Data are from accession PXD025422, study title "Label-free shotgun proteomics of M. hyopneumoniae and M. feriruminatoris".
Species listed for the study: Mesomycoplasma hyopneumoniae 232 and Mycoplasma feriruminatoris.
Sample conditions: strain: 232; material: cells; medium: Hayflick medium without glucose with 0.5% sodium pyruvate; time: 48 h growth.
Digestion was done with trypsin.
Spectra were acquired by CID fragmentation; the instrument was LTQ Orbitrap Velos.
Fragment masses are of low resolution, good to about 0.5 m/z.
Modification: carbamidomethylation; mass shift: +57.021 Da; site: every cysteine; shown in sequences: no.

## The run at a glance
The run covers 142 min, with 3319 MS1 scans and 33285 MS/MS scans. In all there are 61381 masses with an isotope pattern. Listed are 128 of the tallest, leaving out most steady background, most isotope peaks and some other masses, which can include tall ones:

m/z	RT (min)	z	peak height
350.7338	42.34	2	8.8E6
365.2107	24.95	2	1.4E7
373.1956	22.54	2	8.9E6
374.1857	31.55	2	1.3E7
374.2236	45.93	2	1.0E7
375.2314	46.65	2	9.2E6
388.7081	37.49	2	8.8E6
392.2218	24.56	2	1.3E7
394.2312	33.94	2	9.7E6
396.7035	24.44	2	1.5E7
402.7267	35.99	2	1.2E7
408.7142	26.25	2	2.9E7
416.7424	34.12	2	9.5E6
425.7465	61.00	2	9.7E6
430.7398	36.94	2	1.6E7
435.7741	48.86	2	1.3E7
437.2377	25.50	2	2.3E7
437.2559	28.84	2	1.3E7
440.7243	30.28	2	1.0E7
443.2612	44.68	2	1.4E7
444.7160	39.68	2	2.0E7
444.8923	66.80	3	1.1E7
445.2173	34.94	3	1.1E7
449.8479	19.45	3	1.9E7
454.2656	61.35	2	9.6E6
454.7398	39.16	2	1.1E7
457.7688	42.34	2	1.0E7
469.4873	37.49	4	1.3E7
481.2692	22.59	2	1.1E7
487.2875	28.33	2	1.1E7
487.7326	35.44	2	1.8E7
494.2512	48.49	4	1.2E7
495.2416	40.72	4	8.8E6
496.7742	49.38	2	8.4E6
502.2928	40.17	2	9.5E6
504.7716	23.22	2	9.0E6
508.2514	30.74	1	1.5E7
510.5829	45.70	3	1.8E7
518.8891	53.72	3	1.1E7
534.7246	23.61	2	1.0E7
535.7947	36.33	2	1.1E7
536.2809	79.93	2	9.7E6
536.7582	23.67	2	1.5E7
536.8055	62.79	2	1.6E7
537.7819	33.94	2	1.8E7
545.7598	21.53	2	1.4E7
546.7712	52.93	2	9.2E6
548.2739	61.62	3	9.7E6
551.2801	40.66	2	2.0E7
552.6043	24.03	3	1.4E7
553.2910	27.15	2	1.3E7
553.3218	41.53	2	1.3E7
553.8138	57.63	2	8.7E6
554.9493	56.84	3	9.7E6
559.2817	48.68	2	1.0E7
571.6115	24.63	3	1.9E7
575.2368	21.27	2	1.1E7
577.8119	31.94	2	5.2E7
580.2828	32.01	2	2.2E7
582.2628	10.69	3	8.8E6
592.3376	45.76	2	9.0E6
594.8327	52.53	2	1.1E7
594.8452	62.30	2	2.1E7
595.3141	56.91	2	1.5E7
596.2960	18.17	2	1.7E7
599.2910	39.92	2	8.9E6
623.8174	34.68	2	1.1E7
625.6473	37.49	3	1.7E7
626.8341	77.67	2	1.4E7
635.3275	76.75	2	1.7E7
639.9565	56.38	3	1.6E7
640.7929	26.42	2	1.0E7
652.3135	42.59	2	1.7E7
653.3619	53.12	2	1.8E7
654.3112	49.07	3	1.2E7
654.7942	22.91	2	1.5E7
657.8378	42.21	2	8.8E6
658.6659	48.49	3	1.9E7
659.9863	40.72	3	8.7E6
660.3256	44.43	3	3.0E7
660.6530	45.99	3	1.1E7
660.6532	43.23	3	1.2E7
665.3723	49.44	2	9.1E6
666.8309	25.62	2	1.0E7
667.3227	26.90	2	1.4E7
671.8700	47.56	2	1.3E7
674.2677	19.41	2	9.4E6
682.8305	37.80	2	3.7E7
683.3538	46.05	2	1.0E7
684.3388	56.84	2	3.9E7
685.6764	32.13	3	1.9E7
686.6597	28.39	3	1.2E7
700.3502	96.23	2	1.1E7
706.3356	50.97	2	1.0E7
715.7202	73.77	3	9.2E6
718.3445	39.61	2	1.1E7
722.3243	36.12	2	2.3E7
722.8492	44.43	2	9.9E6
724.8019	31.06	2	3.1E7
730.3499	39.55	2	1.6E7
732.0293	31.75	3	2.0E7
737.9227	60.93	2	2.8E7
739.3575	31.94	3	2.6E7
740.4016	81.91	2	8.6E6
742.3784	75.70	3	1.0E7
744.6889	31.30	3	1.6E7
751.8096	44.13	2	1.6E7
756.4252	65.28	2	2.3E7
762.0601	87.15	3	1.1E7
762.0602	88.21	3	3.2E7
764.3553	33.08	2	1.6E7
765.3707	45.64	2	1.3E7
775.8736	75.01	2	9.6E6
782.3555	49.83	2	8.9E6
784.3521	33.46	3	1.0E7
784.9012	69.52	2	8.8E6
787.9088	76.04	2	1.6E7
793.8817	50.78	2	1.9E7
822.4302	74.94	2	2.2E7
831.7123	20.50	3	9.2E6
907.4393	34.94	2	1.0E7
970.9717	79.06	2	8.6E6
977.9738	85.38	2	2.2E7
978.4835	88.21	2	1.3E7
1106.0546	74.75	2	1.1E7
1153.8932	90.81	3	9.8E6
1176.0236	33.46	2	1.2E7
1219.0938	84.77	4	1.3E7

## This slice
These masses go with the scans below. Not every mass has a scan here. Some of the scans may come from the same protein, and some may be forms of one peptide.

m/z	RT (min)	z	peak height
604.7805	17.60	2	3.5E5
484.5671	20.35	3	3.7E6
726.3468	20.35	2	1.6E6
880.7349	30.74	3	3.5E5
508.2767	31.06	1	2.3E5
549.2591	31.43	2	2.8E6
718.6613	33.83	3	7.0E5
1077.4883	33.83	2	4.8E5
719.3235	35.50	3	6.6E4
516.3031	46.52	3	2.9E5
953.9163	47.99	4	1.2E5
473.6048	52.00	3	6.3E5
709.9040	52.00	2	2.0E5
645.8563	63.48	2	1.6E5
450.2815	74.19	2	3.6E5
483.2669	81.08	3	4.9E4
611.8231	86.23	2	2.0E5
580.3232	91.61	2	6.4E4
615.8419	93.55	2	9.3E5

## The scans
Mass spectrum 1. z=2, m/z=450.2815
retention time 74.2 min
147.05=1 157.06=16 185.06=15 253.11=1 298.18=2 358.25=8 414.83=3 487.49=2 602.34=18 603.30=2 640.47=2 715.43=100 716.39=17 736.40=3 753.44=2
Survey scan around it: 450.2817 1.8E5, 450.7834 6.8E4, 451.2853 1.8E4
Assignment: AIIDNLLK, 99%
Fragment annotation:
| m/z | ion |
|---|---|
| 147.05 | y_1 |
| 602.34 | y_5 |
| 715.43 | y_6 |
| 358.25 | y_6^2+ |
| 414.83 | y_7^2+ |
| 185.06 | b_2 |
| 298.18 | b_3 |
| 753.44 | b_7 |
| 736.40 | b_7-17 |
| 157.06 | a_2 |
| 603.30 | y_5 M+1 |
| 716.39 | y_6 M+1 |

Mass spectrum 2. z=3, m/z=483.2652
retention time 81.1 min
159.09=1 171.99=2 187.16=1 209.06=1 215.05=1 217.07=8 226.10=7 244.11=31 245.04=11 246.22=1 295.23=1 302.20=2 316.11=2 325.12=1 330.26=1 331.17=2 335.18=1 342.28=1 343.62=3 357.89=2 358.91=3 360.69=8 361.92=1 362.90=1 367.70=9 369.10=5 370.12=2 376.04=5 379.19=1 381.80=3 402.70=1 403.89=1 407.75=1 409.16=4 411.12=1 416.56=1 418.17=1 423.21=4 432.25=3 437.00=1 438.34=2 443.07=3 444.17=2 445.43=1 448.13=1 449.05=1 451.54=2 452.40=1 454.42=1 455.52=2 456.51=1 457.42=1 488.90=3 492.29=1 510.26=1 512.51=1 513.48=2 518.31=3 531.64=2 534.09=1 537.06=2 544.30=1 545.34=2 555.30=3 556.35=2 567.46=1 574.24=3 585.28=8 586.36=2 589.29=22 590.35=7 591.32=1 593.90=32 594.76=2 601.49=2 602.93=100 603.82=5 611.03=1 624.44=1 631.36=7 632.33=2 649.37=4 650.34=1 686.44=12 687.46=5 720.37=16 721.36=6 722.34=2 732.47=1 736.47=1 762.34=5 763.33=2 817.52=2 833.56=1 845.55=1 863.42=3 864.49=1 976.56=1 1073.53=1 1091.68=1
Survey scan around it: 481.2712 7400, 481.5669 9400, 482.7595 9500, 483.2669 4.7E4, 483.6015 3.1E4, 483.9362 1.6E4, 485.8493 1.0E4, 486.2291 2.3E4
Assignment: PKYEIMTILDPK, 99%
Fragment annotation:
| m/z | ion |
|---|---|
| 244.11 | y_2 |
| 585.28 | y_5 |
| 686.44 | y_6 |
| 343.62 | y_6^2+ |
| 817.52 | y_7 |
| 409.16 | y_7^2+ |
| 518.31 | b_4 |
| 631.36 | b_5 |
| 762.34 | b_6 |
| 381.80 | b_6^2+ |
| 863.42 | b_7 |
| 432.25 | b_7^2+ |
| 488.90 | b_8^2+ |
| 602.93 | b_10^2+ |
| 423.21 | b_7-18^2+ |
| 593.90 | b_10-18^2+ |
| 586.36 | y_5 M+1 |
| 632.33 | b_5 M+1 |
| 687.46 | y_6 M+1 |
| 763.33 | b_6 M+1 |
| 864.49 | b_7 M+1 |

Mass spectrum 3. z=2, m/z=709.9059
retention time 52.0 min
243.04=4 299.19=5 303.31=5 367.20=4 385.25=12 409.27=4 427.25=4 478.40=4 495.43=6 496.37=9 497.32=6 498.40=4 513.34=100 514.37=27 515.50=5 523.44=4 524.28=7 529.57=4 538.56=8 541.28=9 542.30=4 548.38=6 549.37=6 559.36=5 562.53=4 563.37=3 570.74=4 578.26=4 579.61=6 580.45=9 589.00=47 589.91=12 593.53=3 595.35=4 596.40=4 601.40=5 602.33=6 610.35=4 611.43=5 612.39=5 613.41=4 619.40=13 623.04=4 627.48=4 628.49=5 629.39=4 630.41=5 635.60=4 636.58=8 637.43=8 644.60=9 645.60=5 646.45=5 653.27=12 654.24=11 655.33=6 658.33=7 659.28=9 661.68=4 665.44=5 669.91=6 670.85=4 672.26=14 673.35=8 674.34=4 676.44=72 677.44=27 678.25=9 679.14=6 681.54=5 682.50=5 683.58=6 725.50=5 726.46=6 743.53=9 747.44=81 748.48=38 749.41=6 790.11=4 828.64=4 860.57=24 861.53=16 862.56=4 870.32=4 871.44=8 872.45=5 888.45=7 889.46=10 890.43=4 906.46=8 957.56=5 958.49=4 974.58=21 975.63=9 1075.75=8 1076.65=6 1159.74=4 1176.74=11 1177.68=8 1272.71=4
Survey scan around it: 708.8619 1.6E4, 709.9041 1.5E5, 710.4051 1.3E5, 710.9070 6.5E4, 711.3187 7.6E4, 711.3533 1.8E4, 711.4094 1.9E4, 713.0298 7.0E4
Assignment: LETTNLAYPIRK, 99%
Fragment annotation:
| m/z | ion |
|---|---|
| 303.31 | y_2 |
| 513.34 | y_4 |
| 676.44 | y_5 |
| 747.44 | y_6 |
| 860.57 | y_7 |
| 974.58 | y_8 |
| 1075.75 | y_9 |
| 1176.74 | y_10 |
| 589.00 | y_10^2+ |
| 559.36 | b_5 |
| 672.26 | b_6 |
| 743.53 | b_7 |
| 906.46 | b_8 |
| 1272.71 | b_11 |
| 495.43 | y_4-18 |
| 496.37 | y_4-17 |
| 957.56 | y_8-17 |
| 1159.74 | y_10-17 |
| 644.60 | y_11-18^2+ |
| 427.25 | b_4-18 |
| 541.28 | b_5-18 |
| 725.50 | b_7-18 |
| 726.46 | b_7-17 |
| 888.45 | b_8-18 |
| 889.46 | b_8-17 |
| 514.37 | y_4 M+1 |
| 673.35 | b_6 M+1 |
| 677.44 | y_5 M+1 |
| 748.48 | y_6 M+1 |
| 861.53 | y_7 M+1 |
| 890.43 | b_8-17 M+1 |
| 975.63 | y_8 M+1 |
| 1076.65 | y_9 M+1 |
| 1177.68 | y_10 M+1 |

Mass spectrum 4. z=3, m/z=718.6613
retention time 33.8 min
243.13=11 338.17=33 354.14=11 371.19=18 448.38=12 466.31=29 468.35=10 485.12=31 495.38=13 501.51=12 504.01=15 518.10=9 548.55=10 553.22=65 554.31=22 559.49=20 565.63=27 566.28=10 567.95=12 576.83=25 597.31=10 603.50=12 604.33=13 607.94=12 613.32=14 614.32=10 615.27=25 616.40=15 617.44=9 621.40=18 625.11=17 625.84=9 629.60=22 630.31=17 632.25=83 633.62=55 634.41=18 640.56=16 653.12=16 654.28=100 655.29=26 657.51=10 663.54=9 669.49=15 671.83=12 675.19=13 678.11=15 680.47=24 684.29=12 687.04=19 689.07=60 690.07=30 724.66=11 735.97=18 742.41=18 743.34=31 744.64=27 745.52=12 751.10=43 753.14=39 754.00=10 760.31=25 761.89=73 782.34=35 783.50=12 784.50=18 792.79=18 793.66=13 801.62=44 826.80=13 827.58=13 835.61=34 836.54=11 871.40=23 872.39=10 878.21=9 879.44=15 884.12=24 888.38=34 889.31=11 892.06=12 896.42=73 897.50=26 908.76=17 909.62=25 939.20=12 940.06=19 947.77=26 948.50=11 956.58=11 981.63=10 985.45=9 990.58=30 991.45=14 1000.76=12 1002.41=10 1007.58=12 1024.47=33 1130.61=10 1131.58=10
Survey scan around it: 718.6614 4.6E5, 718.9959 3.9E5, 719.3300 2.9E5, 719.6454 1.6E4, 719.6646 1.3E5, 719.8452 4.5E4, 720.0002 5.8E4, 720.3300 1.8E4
Assignment: NQQNFQQNQQNQTSQYR, 99%
Fragment annotation:
| m/z | ion |
|---|---|
| 338.17 | y_2 |
| 466.31 | y_3 |
| 553.22 | y_4 |
| 654.28 | y_5 |
| 782.34 | y_6 |
| 896.42 | y_7 |
| 1024.47 | y_8 |
| 576.83 | y_9^2+ |
| 633.62 | y_10^2+ |
| 761.89 | y_12^2+ |
| 835.61 | y_13^2+ |
| 956.58 | y_15^2+ |
| 243.13 | b_2 |
| 371.19 | b_3 |
| 485.12 | b_4 |
| 632.25 | b_5 |
| 760.31 | b_6 |
| 888.38 | b_7 |
| 1002.41 | b_8 |
| 687.04 | b_11^2+ |
| 751.10 | b_12^2+ |
| 801.62 | b_13^2+ |
| 990.58 | b_16^2+ |
| 354.14 | b_3-17 |
| 615.27 | b_5-17 |
| 554.31 | y_4 M+1 |
| 655.29 | y_5 M+1 |
| 783.50 | y_6 M+1 |
| 889.31 | b_7 M+1 |
| 897.50 | y_7 M+1 |

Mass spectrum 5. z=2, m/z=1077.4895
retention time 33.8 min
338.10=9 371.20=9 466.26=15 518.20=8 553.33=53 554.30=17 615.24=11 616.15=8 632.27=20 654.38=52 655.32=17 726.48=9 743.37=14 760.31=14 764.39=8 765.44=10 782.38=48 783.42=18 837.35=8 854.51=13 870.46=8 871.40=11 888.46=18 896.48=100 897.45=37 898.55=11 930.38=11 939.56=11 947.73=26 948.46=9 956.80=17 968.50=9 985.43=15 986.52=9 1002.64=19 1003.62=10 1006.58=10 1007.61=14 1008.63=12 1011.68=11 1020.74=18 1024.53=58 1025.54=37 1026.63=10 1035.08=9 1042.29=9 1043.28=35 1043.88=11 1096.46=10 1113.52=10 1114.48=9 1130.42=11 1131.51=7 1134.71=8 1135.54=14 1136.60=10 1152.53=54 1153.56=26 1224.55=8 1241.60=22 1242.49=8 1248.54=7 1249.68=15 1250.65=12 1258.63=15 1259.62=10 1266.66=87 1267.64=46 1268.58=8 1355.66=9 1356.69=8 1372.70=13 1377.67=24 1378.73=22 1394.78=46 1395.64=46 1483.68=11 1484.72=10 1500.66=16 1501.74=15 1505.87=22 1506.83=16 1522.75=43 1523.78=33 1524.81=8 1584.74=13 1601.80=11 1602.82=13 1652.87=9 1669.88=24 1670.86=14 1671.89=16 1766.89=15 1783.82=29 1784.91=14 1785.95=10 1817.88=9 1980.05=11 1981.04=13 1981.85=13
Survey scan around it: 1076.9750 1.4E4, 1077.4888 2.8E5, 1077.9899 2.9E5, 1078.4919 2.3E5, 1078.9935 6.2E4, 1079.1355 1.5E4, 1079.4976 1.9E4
Same neutral mass as scan 4, in a different charge state and at about the same time. Shared peaks include that scan's b_7, y_2, y_3, y_4, y_5, y_6, y_7 and y_8.
Assignment: NQQNFQQNQQNQTSQYR, 99%
Fragment annotation:
| m/z | ion |
|---|---|
| 338.10 | y_2 |
| 466.26 | y_3 |
| 553.33 | y_4 |
| 654.38 | y_5 |
| 782.38 | y_6 |
| 896.48 | y_7 |
| 1024.53 | y_8 |
| 1152.53 | y_9 |
| 1266.66 | y_10 |
| 1394.78 | y_11 |
| 1522.75 | y_12 |
| 1669.88 | y_13 |
| 1783.82 | y_14 |
| 1020.74 | y_16^2+ |
| 371.20 | b_3 |
| 632.27 | b_5 |
| 760.31 | b_6 |
| 888.46 | b_7 |
| 1130.42 | b_9 |
| 1258.63 | b_10 |
| 1372.70 | b_11 |
| 1500.66 | b_12 |
| 1601.80 | b_13 |
| 1980.05 | b_16 |
| 764.39 | y_6-18 |
| 765.44 | y_6-17 |
| 1134.71 | y_9-18 |
| 1135.54 | y_9-17 |
| 1248.54 | y_10-18 |
| 1377.67 | y_11-17 |
| 615.24 | b_5-17 |
| 743.37 | b_6-17 |
| 870.46 | b_7-18 |
| 871.40 | b_7-17 |
| 985.43 | b_8-17 |
| 1113.52 | b_9-17 |
| 1241.60 | b_10-17 |
| 1355.66 | b_11-17 |
| 1483.68 | b_12-17 |
| 1584.74 | b_13-17 |
| 554.30 | y_4 M+1 |
| 655.32 | y_5 M+1 |
| 783.42 | y_6 M+1 |
| 897.45 | y_7 M+1 |
| 986.52 | b_8-17 M+1 |
| 1025.54 | y_8 M+1 |
| 1114.48 | b_9-17 M+1 |
| 1131.51 | b_9 M+1 |
| 1136.60 | y_9-17 M+1 |
| 1153.56 | y_9 M+1 |
| 1242.49 | b_10-17 M+1 |
| 1259.62 | b_10 M+1 |
| 1267.64 | y_10 M+1 |
| 1356.69 | b_11-17 M+1 |
| 1378.73 | y_11-17 M+1 |
| 1395.64 | y_11 M+1 |
| 1484.72 | b_12-17 M+1 |
| 1501.74 | b_12 M+1 |
| 1523.78 | y_12 M+1 |
| 1602.82 | b_13 M+1 |
| 1670.86 | y_13 M+1 |
| 1784.91 | y_14 M+1 |
| 1981.04 | b_16 M+1 |

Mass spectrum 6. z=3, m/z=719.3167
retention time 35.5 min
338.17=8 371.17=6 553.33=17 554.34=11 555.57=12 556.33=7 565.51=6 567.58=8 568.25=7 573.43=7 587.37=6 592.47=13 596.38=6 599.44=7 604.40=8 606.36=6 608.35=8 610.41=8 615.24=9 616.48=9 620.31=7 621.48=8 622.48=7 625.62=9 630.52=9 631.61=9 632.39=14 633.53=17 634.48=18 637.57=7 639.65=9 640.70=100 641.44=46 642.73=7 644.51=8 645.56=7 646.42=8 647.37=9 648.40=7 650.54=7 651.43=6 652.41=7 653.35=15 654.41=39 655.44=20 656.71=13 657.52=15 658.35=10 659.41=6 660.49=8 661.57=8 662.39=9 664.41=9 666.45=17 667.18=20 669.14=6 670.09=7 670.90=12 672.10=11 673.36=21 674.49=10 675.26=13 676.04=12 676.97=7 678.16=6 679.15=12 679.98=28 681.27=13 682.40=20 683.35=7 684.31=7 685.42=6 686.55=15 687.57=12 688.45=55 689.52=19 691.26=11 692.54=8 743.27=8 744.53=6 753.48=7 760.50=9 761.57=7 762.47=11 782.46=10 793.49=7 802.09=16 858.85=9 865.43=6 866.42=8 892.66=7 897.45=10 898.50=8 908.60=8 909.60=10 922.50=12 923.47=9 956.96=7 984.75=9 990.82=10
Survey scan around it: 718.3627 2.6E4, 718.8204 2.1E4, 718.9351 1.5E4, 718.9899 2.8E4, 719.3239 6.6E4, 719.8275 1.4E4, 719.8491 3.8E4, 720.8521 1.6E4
Assignment: NQQNFQQN(+0.98)QQN(+0.98)QTSQYR, 10%; N(+0.98)QQNFQQNQQN(+0.98)QTSQYR, 10%; NQQN(+0.98)FQQNQQN(+0.98)QTSQYR, 5%; NQQNFQQNQQ(+0.98)N(+0.98)QTSQYR, 5%
The doubt is over which residue is modified.
Fragment annotation (best match):
| m/z | ion |
|---|---|
| 338.17 | y_2 |
| 553.33 | y_4 |
| 654.41 | y_5 |
| 782.46 | y_6 |
| 897.45 | y_7 |
| 371.17 | b_3 |
| 632.39 | b_5 |
| 760.50 | b_6 |
| 630.52 | b_10^2+ |
| 655.44 | y_5 M+1 |

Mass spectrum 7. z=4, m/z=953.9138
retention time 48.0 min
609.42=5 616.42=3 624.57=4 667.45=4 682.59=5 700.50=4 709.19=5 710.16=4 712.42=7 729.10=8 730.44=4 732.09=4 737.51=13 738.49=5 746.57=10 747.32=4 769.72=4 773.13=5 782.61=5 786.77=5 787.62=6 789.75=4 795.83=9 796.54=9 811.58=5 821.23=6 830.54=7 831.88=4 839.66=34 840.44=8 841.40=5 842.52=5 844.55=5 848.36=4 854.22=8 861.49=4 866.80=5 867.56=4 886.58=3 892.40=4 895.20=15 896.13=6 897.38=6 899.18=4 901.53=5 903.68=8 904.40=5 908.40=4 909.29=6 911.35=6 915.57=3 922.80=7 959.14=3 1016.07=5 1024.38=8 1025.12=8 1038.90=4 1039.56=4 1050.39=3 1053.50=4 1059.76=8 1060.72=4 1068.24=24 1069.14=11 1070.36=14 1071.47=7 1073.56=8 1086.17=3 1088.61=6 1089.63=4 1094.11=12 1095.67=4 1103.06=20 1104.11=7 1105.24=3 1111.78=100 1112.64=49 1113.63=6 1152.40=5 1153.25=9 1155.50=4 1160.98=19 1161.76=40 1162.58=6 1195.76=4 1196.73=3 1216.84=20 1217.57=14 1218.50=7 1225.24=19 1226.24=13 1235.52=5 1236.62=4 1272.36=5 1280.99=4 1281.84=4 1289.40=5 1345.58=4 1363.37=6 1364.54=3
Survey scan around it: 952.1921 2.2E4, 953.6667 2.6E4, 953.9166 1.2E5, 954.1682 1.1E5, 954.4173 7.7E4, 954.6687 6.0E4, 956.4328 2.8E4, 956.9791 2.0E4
Assignment: EN(+0.98)SRQNQDDFQQVSSNQQNFGQN(+0.98)QQNQSGYHR, 15%; EN(+0.98)SRQNQDDFQQVSSNQQNFGQNQQNQSGYHR picked at isotope +1, 15%; EN(+0.98)SRQNQDDFQQVSSNQQN(+0.98)FGQNQQNQSGYHR, 10%; EN(+0.98)SRQNQDDFQQVSSNQQNFGQNQQN(+0.98)QSGYHR, 10%
Fragment annotation (best match):
| m/z | ion |
|---|---|
| 747.32 | y_6 |
| 861.49 | y_7 |
| 1111.78 | y_19^2+ |
| 1161.76 | y_20^2+ |
| 1235.52 | b_10 |
| 746.57 | b_12^2+ |
| 795.83 | b_13^2+ |
| 839.66 | b_14^2+ |
| 1068.24 | b_18^2+ |
| 1070.36 | b_9-18 |
| 1217.57 | b_10-18 |
| 1236.62 | b_10 M+1 |

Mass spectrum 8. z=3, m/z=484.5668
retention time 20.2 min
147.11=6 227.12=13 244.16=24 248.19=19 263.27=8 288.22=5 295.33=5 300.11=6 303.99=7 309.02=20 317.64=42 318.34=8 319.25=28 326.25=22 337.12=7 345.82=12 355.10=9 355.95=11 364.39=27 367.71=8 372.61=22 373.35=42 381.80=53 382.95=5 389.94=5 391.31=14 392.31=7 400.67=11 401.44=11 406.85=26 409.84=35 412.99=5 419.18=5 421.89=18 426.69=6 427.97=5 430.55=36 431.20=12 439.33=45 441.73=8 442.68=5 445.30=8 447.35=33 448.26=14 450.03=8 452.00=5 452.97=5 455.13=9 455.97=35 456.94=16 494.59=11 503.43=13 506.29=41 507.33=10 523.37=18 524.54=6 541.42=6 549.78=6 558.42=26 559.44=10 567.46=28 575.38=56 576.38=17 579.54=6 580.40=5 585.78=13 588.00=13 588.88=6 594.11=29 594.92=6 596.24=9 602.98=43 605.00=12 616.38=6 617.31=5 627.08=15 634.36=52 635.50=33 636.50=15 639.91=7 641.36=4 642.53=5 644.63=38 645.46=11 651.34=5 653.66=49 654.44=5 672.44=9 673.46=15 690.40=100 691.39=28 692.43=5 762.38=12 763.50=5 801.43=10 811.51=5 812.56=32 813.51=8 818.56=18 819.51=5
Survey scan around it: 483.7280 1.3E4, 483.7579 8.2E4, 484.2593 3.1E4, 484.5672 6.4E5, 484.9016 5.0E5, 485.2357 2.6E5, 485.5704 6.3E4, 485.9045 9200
Assignment: SRFDQQDQQATK, 99%
Fragment annotation:
| m/z | ion |
|---|---|
| 147.11 | y_1 |
| 248.19 | y_2 |
| 319.25 | y_3 |
| 447.35 | y_4 |
| 575.38 | y_5 |
| 288.22 | y_5^2+ |
| 690.40 | y_6 |
| 345.82 | y_6^2+ |
| 409.84 | y_7^2+ |
| 605.00 | y_10^2+ |
| 455.97 | y_11^3+ |
| 244.16 | b_2 |
| 391.31 | b_3 |
| 506.29 | b_4 |
| 634.36 | b_5 |
| 317.64 | b_5^2+ |
| 762.38 | b_6 |
| 381.80 | b_6^2+ |
| 439.33 | b_7^2+ |
| 503.43 | b_8^2+ |
| 567.46 | b_9^2+ |
| 602.98 | b_10^2+ |
| 653.66 | b_11^2+ |
| 616.38 | b_5-18 |
| 558.42 | b_9-18^2+ or y_5-17 |
| 448.26 | y_4 M+1 |
| 507.33 | b_4 M+1 |
| 576.38 | y_5 M+1 |
| 691.39 | y_6 M+1 |
| 763.50 | b_6 M+1 |

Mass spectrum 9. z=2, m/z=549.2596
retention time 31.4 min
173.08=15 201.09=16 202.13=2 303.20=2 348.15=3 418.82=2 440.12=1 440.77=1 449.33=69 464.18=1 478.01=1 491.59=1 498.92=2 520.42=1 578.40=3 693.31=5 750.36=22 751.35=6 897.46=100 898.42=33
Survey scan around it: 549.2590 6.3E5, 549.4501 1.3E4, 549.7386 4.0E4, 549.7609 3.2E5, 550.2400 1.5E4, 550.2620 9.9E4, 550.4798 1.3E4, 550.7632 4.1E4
Assignment: TVFGDNSTEK, 99%
Fragment annotation:
| m/z | ion |
|---|---|
| 464.18 | y_4 |
| 578.40 | y_5 |
| 750.36 | y_7 |
| 897.46 | y_8 |
| 449.33 | y_8^2+ |
| 201.09 | b_2 |
| 348.15 | b_3 |
| 173.08 | a_2 |
| 751.35 | y_7 M+1 |
| 898.42 | y_8 M+1 |

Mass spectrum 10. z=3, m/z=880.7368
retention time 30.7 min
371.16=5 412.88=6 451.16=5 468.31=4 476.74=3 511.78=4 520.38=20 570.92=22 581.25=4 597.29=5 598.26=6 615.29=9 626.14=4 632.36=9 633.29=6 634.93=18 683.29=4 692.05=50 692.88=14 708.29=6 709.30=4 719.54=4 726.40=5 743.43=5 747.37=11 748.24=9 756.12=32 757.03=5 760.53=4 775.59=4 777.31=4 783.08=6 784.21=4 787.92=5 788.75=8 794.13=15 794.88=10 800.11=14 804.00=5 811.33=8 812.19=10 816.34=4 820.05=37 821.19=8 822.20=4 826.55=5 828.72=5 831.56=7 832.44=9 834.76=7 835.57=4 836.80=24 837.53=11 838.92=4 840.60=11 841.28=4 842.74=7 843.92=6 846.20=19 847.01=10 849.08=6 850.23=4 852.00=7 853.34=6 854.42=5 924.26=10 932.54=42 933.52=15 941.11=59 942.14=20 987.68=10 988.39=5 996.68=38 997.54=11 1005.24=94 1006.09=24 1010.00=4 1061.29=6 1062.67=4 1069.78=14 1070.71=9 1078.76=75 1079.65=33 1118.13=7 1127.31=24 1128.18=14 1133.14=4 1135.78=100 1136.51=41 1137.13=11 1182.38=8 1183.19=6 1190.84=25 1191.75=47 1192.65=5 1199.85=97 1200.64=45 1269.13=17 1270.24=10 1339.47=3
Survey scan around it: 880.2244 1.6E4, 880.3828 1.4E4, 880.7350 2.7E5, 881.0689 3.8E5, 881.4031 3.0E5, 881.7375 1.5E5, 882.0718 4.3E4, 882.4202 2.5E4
Against scan 5, the neutral mass is about 486.22 Da heavier. Recurring here: that scan's b_3, b_5 and b_6.
Assignment: NQQNFQQNQQNQTSQYRENSR, 99%
Fragment annotation:
| m/z | ion |
|---|---|
| 520.38 | y_8^2+ |
| 570.92 | y_9^2+ |
| 634.93 | y_10^2+ |
| 692.05 | y_11^2+ |
| 756.12 | y_12^2+ |
| 820.05 | y_13^2+ |
| 941.11 | y_15^2+ |
| 1005.24 | y_16^2+ |
| 1078.76 | y_17^2+ |
| 1135.78 | y_18^2+ |
| 1199.85 | y_19^2+ |
| 800.11 | y_19^3+ |
| 371.16 | b_3 |
| 632.36 | b_5 |
| 760.53 | b_6 |
| 1133.14 | b_18^2+ |
| 615.29 | b_5-17 |

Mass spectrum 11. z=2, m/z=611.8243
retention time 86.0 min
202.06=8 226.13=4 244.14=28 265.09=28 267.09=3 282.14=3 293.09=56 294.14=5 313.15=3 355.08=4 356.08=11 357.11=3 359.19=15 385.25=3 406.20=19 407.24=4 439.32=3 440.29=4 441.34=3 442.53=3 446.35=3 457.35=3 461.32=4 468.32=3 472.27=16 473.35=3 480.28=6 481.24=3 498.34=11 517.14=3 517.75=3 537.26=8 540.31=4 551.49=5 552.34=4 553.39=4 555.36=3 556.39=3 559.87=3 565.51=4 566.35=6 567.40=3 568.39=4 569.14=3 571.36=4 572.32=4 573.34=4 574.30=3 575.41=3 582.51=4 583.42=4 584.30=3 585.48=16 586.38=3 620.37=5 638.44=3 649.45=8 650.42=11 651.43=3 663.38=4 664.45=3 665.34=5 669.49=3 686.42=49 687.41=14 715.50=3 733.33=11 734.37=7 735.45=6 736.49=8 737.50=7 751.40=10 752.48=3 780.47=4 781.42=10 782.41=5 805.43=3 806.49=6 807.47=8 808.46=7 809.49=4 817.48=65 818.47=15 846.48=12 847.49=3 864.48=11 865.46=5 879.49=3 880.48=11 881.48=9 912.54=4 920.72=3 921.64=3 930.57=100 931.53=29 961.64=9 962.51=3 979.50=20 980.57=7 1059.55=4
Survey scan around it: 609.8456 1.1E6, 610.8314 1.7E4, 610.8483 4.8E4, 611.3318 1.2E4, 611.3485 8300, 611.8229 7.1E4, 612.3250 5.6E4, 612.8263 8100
Relative to scan 2, this peptide measures about 225.14 Da lighter. Shared peaks include that scan's y_2, y_5, y_6 and y_7. Shifted by that mass: that scan's b_4 to 293.09 (b_2 here), b_5 to 406.20 (b_3 here), b_6 to 537.26 (b_4 here), b_7 to 638.44 (b_5 here).
Assignment: YEIMTILDPK, 99%
Fragment annotation:
| m/z | ion |
|---|---|
| 244.14 | y_2 |
| 359.19 | y_3 |
| 472.27 | y_4 |
| 585.48 | y_5 |
| 686.42 | y_6 |
| 817.48 | y_7 |
| 930.57 | y_8 |
| 1059.55 | y_9 |
| 293.09 | b_2 |
| 406.20 | b_3 |
| 537.26 | b_4 |
| 638.44 | b_5 |
| 751.40 | b_6 |
| 864.48 | b_7 |
| 979.50 | b_8 |
| 226.13 | y_2-18 |
| 568.39 | y_5-17 |
| 912.54 | y_8-18 |
| 620.37 | b_5-18 |
| 733.33 | b_6-18 |
| 846.48 | b_7-18 |
| 265.09 | a_2 |
| 407.24 | b_3 M+1 |
| 473.35 | y_4 M+1 |
| 586.38 | y_5 M+1 |
| 687.41 | y_6 M+1 |
| 752.48 | b_6 M+1 |
| 818.47 | y_7 M+1 |
| 847.49 | b_7-18 M+1 |
| 865.46 | b_7 M+1 |
| 931.53 | y_8 M+1 |
| 980.57 | b_8 M+1 |

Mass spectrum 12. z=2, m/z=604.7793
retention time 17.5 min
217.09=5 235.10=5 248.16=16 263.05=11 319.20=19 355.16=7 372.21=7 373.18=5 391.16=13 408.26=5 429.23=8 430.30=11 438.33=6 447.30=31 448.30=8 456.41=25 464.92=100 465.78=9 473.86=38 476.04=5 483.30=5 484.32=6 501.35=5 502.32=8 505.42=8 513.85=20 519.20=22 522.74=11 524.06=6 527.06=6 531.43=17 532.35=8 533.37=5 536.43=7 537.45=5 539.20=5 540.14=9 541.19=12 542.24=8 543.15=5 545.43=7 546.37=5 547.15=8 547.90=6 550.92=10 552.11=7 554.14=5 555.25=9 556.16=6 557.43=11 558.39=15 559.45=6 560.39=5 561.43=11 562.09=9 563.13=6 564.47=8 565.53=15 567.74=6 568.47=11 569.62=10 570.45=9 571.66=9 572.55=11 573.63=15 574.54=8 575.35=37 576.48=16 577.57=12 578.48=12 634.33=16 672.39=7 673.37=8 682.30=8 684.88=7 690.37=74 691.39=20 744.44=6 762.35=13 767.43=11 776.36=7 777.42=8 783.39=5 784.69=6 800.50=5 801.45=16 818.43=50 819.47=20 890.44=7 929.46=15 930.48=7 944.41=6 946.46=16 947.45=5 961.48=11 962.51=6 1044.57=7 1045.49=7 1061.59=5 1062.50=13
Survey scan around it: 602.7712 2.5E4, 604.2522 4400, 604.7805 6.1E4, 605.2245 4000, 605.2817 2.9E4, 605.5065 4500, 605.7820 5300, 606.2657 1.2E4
Relative to scan 8, the neutral mass is about 243.13 Da lighter. Recurring here: that scan's y_2, y_3, y_4, y_5 and y_6. Shifted by that mass: that scan's b_4 to 263.05 (b_2 here), b_5 to 391.16 (b_3 here), b_6 to 519.20 (b_4 here).
Assignment: FDQQDQQATK, 99%
Fragment annotation:
| m/z | ion |
|---|---|
| 248.16 | y_2 |
| 319.20 | y_3 |
| 447.30 | y_4 |
| 575.35 | y_5 |
| 690.37 | y_6 |
| 818.43 | y_7 |
| 946.46 | y_8 |
| 473.86 | y_8^2+ |
| 1061.59 | y_9 |
| 531.43 | y_9^2+ |
| 263.05 | b_2 |
| 391.16 | b_3 |
| 519.20 | b_4 |
| 634.33 | b_5 |
| 762.35 | b_6 |
| 890.44 | b_7 |
| 961.48 | b_8 |
| 1062.50 | b_9 |
| 429.23 | y_4-18 |
| 430.30 | y_4-17 |
| 672.39 | y_6-18 |
| 673.37 | y_6-17 |
| 800.50 | y_7-18 |
| 801.45 | y_7-17 |
| 929.46 | y_8-17 |
| 464.92 | y_8-18^2+ |
| 502.32 | b_4-17 |
| 944.41 | b_8-17 |
| 235.10 | a_2 |
| 448.30 | y_4 M+1 |
| 576.48 | y_5 M+1 |
| 691.39 | y_6 M+1 |
| 819.47 | y_7 M+1 |
| 930.48 | y_8-17 M+1 |
| 947.45 | y_8 M+1 |
| 962.51 | b_8 M+1 |

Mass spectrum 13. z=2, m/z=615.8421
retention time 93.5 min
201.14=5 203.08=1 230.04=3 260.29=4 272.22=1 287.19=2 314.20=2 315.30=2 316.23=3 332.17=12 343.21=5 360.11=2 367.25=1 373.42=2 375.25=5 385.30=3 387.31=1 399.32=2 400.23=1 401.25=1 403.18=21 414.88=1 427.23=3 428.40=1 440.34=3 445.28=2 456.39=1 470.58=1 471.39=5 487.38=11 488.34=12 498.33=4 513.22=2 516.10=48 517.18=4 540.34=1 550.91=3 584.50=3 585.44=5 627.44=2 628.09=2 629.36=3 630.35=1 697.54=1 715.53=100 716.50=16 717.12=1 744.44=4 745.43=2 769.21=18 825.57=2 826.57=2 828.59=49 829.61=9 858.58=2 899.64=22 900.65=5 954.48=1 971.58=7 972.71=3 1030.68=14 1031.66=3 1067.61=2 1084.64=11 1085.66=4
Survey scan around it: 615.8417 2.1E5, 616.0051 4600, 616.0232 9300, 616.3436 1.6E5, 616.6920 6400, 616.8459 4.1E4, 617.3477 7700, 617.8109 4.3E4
Against scan 1, this peptide measures about 331.12 Da heavier. Shared peaks include that scan's y_6. Moved by the same mass: scan 1's b_3 to 629.36 (b_6 here), b_7 to 1084.64 (b_10 here).
Assignment: AEMAIIDNLLK, 99%
Fragment annotation:
| m/z | ion |
|---|---|
| 260.29 | y_2 |
| 373.42 | y_3 |
| 487.38 | y_4 |
| 715.53 | y_6 |
| 828.59 | y_7 |
| 899.64 | y_8 |
| 1030.68 | y_9 |
| 516.10 | y_9^2+ |
| 201.14 | b_2 |
| 332.17 | b_3 |
| 403.18 | b_4 |
| 629.36 | b_6 |
| 744.44 | b_7 |
| 971.58 | b_9 |
| 1084.64 | b_10 |
| 584.50 | y_5-18 |
| 585.44 | y_5-17 |
| 385.30 | b_4-18 |
| 498.33 | b_5-18 |
| 375.25 | a_4 |
| 488.34 | a_5 |
| 630.35 | b_6 M+1 |
| 716.50 | y_6 M+1 |
| 745.43 | b_7 M+1 |
| 829.61 | y_7 M+1 |
| 900.65 | y_8 M+1 |
| 972.71 | b_9 M+1 |
| 1031.66 | y_9 M+1 |
| 1085.66 | b_10 M+1 |

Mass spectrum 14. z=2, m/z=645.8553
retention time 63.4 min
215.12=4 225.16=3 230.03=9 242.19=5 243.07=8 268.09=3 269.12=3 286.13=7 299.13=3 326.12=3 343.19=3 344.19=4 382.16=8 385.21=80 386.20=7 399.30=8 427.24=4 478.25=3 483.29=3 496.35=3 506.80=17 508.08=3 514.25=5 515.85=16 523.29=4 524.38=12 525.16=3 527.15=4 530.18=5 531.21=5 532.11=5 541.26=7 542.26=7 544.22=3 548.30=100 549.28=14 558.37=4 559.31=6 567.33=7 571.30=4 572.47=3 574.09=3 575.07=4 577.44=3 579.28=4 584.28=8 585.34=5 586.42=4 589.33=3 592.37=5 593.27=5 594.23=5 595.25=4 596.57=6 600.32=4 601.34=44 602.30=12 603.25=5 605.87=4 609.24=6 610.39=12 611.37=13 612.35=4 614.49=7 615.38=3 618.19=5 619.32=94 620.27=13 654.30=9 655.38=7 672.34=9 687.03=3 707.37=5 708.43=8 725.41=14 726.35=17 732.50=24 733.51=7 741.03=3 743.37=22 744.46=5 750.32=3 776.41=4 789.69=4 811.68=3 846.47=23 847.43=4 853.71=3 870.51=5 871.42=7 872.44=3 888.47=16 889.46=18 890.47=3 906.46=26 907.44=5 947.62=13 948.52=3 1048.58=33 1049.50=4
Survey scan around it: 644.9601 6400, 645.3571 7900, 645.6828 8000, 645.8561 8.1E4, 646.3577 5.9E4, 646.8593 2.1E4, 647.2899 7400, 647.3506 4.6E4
Relative to scan 3, this peptide measures about 128.10 Da lighter. Shared peaks include scan 3's b_5, b_6, b_7 and b_8. Moved by the same mass: scan 3's y_4 to 385.21 (y_3 here), y_5 to 548.30 (y_4 here), y_6 to 619.32 (y_5 here), y_7 to 732.50 (y_6 here), y_8 to 846.47 (y_7 here).
Assignment: LETTNLAYPIR, 99%
Fragment annotation:
| m/z | ion |
|---|---|
| 385.21 | y_3 |
| 548.30 | y_4 |
| 619.32 | y_5 |
| 732.50 | y_6 |
| 846.47 | y_7 |
| 947.62 | y_8 |
| 1048.58 | y_9 |
| 243.07 | b_2 |
| 344.19 | b_3 |
| 559.31 | b_5 |
| 672.34 | b_6 |
| 743.37 | b_7 |
| 906.46 | b_8 |
| 515.85 | y_9-18^2+ |
| 225.16 | b_2-18 |
| 326.12 | b_3-18 |
| 427.24 | b_4-18 |
| 541.26 | b_5-18 |
| 542.26 | b_5-17 |
| 654.30 | b_6-18 |
| 725.41 | b_7-18 |
| 726.35 | b_7-17 |
| 888.47 | b_8-18 |
| 889.46 | b_8-17 |
| 215.12 | a_2 |
| 386.20 | y_3 M+1 |
| 549.28 | y_4 M+1 |
| 620.27 | y_5 M+1 |
| 733.51 | y_6 M+1 |
| 744.46 | b_7 M+1 |
| 847.43 | y_7 M+1 |
| 890.47 | b_8-17 M+1 |
| 907.44 | b_8 M+1 |
| 948.52 | y_8 M+1 |
| 1049.50 | y_9 M+1 |

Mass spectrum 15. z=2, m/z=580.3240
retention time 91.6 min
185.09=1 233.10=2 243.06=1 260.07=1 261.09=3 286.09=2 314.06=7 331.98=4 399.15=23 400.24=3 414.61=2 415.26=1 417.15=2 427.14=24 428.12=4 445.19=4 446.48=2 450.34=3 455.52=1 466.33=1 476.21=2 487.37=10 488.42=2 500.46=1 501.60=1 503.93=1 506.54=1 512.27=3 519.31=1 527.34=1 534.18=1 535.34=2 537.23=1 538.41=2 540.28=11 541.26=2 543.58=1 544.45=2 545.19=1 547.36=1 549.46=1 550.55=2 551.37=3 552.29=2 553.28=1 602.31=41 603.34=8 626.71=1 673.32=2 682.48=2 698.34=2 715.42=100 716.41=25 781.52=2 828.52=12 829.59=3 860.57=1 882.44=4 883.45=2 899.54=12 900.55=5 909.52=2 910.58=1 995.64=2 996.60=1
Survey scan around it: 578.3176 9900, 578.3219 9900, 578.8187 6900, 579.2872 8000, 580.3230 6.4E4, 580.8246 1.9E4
Against scan 13, this peptide measures about 71.04 Da lighter. The peaks in common include scan 13's y_4, y_6, y_7 and y_8. Moved by the same mass: that scan's b_3 to 261.09 (b_2 here), b_4 to 331.98 (b_3 here).
Assignment: EMAIIDNLLK, 99%
Fragment annotation:
| m/z | ion |
|---|---|
| 487.37 | y_4 |
| 602.31 | y_5 |
| 715.42 | y_6 |
| 828.52 | y_7 |
| 899.54 | y_8 |
| 450.34 | y_8^2+ |
| 261.09 | b_2 |
| 331.98 | b_3 |
| 445.19 | b_4 |
| 698.34 | y_6-17 |
| 314.06 | b_3-18 |
| 427.14 | b_4-18 |
| 540.28 | b_5-18 |
| 233.10 | a_2 |
| 417.15 | a_4 |
| 428.12 | b_4-18 M+1 |
| 488.42 | y_4 M+1 |
| 541.26 | b_5-18 M+1 |
| 603.34 | y_5 M+1 |
| 716.41 | y_6 M+1 |
| 829.59 | y_7 M+1 |

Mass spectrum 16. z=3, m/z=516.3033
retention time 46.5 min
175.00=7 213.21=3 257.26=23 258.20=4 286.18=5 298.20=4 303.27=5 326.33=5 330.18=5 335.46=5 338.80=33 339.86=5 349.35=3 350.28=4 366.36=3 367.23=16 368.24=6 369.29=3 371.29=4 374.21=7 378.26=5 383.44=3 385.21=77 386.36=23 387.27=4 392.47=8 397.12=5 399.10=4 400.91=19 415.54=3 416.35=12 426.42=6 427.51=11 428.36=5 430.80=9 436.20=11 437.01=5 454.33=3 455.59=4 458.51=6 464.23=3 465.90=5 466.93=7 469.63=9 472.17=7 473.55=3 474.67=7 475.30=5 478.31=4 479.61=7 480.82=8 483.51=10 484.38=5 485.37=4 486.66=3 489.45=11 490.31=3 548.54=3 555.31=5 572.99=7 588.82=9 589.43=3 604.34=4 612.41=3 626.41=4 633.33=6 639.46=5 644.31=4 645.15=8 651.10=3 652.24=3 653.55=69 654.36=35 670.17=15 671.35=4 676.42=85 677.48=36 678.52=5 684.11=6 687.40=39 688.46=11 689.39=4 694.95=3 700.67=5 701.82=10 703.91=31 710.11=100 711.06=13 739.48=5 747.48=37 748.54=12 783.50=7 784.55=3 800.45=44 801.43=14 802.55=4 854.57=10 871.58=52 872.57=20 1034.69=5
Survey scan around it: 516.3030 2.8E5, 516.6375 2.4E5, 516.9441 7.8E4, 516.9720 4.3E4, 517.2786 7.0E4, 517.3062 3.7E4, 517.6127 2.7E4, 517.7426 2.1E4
Compared with scan 3, this peptide measures about 128.09 Da heavier. Shared peaks include that scan's y_2, y_5, y_6 and y_10^2+. Shifted by that mass: that scan's b_5 to 687.40 (b_6 here), b_6 to 800.45 (b_7 here), b_7 to 871.58 (b_8 here).
Assignment: KLETTNLAYPIRK, 99%
Fragment annotation:
| m/z | ion |
|---|---|
| 303.27 | y_2 |
| 416.35 | y_3 |
| 257.26 | y_4^2+ |
| 676.42 | y_5 |
| 338.80 | y_5^2+ |
| 747.48 | y_6 |
| 374.21 | y_6^2+ |
| 430.80 | y_7^2+ |
| 588.82 | y_10^2+ |
| 653.55 | y_11^2+ |
| 710.11 | y_12^2+ |
| 371.29 | b_3 |
| 687.40 | b_6 |
| 800.45 | b_7 |
| 400.91 | b_7^2+ |
| 871.58 | b_8 |
| 286.18 | y_2-17 |
| 454.33 | b_4-18 |
| 555.31 | b_5-18 |
| 427.51 | b_8-18^2+ |
| 436.20 | b_8^2+ or y_11^3+ |
| 677.48 | y_5 M+1 |
| 688.46 | b_6 M+1 |
| 748.54 | y_6 M+1 |
| 801.43 | b_7 M+1 |
| 872.57 | b_8 M+1 |

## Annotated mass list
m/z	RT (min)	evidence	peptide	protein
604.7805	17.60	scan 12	FDQQDQQATK	rpsF
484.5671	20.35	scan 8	SRFDQQDQQATK	rpsF
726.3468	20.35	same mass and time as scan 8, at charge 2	SRFDQQDQQATK	rpsF
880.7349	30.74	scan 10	NQQNFQQNQQNQTSQYRENSR	rpsF
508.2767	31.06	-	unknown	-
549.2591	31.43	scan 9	TVFGDNSTEK	rpsF
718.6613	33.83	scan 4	NQQNFQQNQQNQTSQYR	rpsF
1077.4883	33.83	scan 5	NQQNFQQNQQNQTSQYR	rpsF
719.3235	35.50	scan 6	NQQNFQQN(+0.98)QQN(+0.98)QTSQYR (only a guess)	rpsF, if the peptide is right
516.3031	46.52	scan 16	KLETTNLAYPIRK	rpsF
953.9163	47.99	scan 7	EN(+0.98)SRQNQDDFQQVSSNQQNFGQN(+0.98)QQNQSGYHR (only a guess)	rpsF, if the peptide is right
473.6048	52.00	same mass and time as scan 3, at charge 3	LETTNLAYPIRK	rpsF
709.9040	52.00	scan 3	LETTNLAYPIRK	rpsF
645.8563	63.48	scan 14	LETTNLAYPIR	rpsF
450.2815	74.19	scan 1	AIIDNLLK	rpsF
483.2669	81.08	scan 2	PKYEIMTILDPK	rpsF
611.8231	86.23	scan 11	YEIMTILDPK	rpsF
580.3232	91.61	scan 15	EMAIIDNLLK	rpsF
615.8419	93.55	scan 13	AEMAIIDNLLK	rpsF

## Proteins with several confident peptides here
- Scans 1, 2, 3, 4, 5, 8, 9, 10, 11, 12, 13, 14, 15 and 16: 13 peptides of Small ribosomal subunit protein bS6 (rpsF, Q600Z6, Mesomycoplasma hyopneumoniae). These scans cover residues 2-34, 37-49 and 125-157 of its 241 residues. Scans 6 and 7 may belong here too.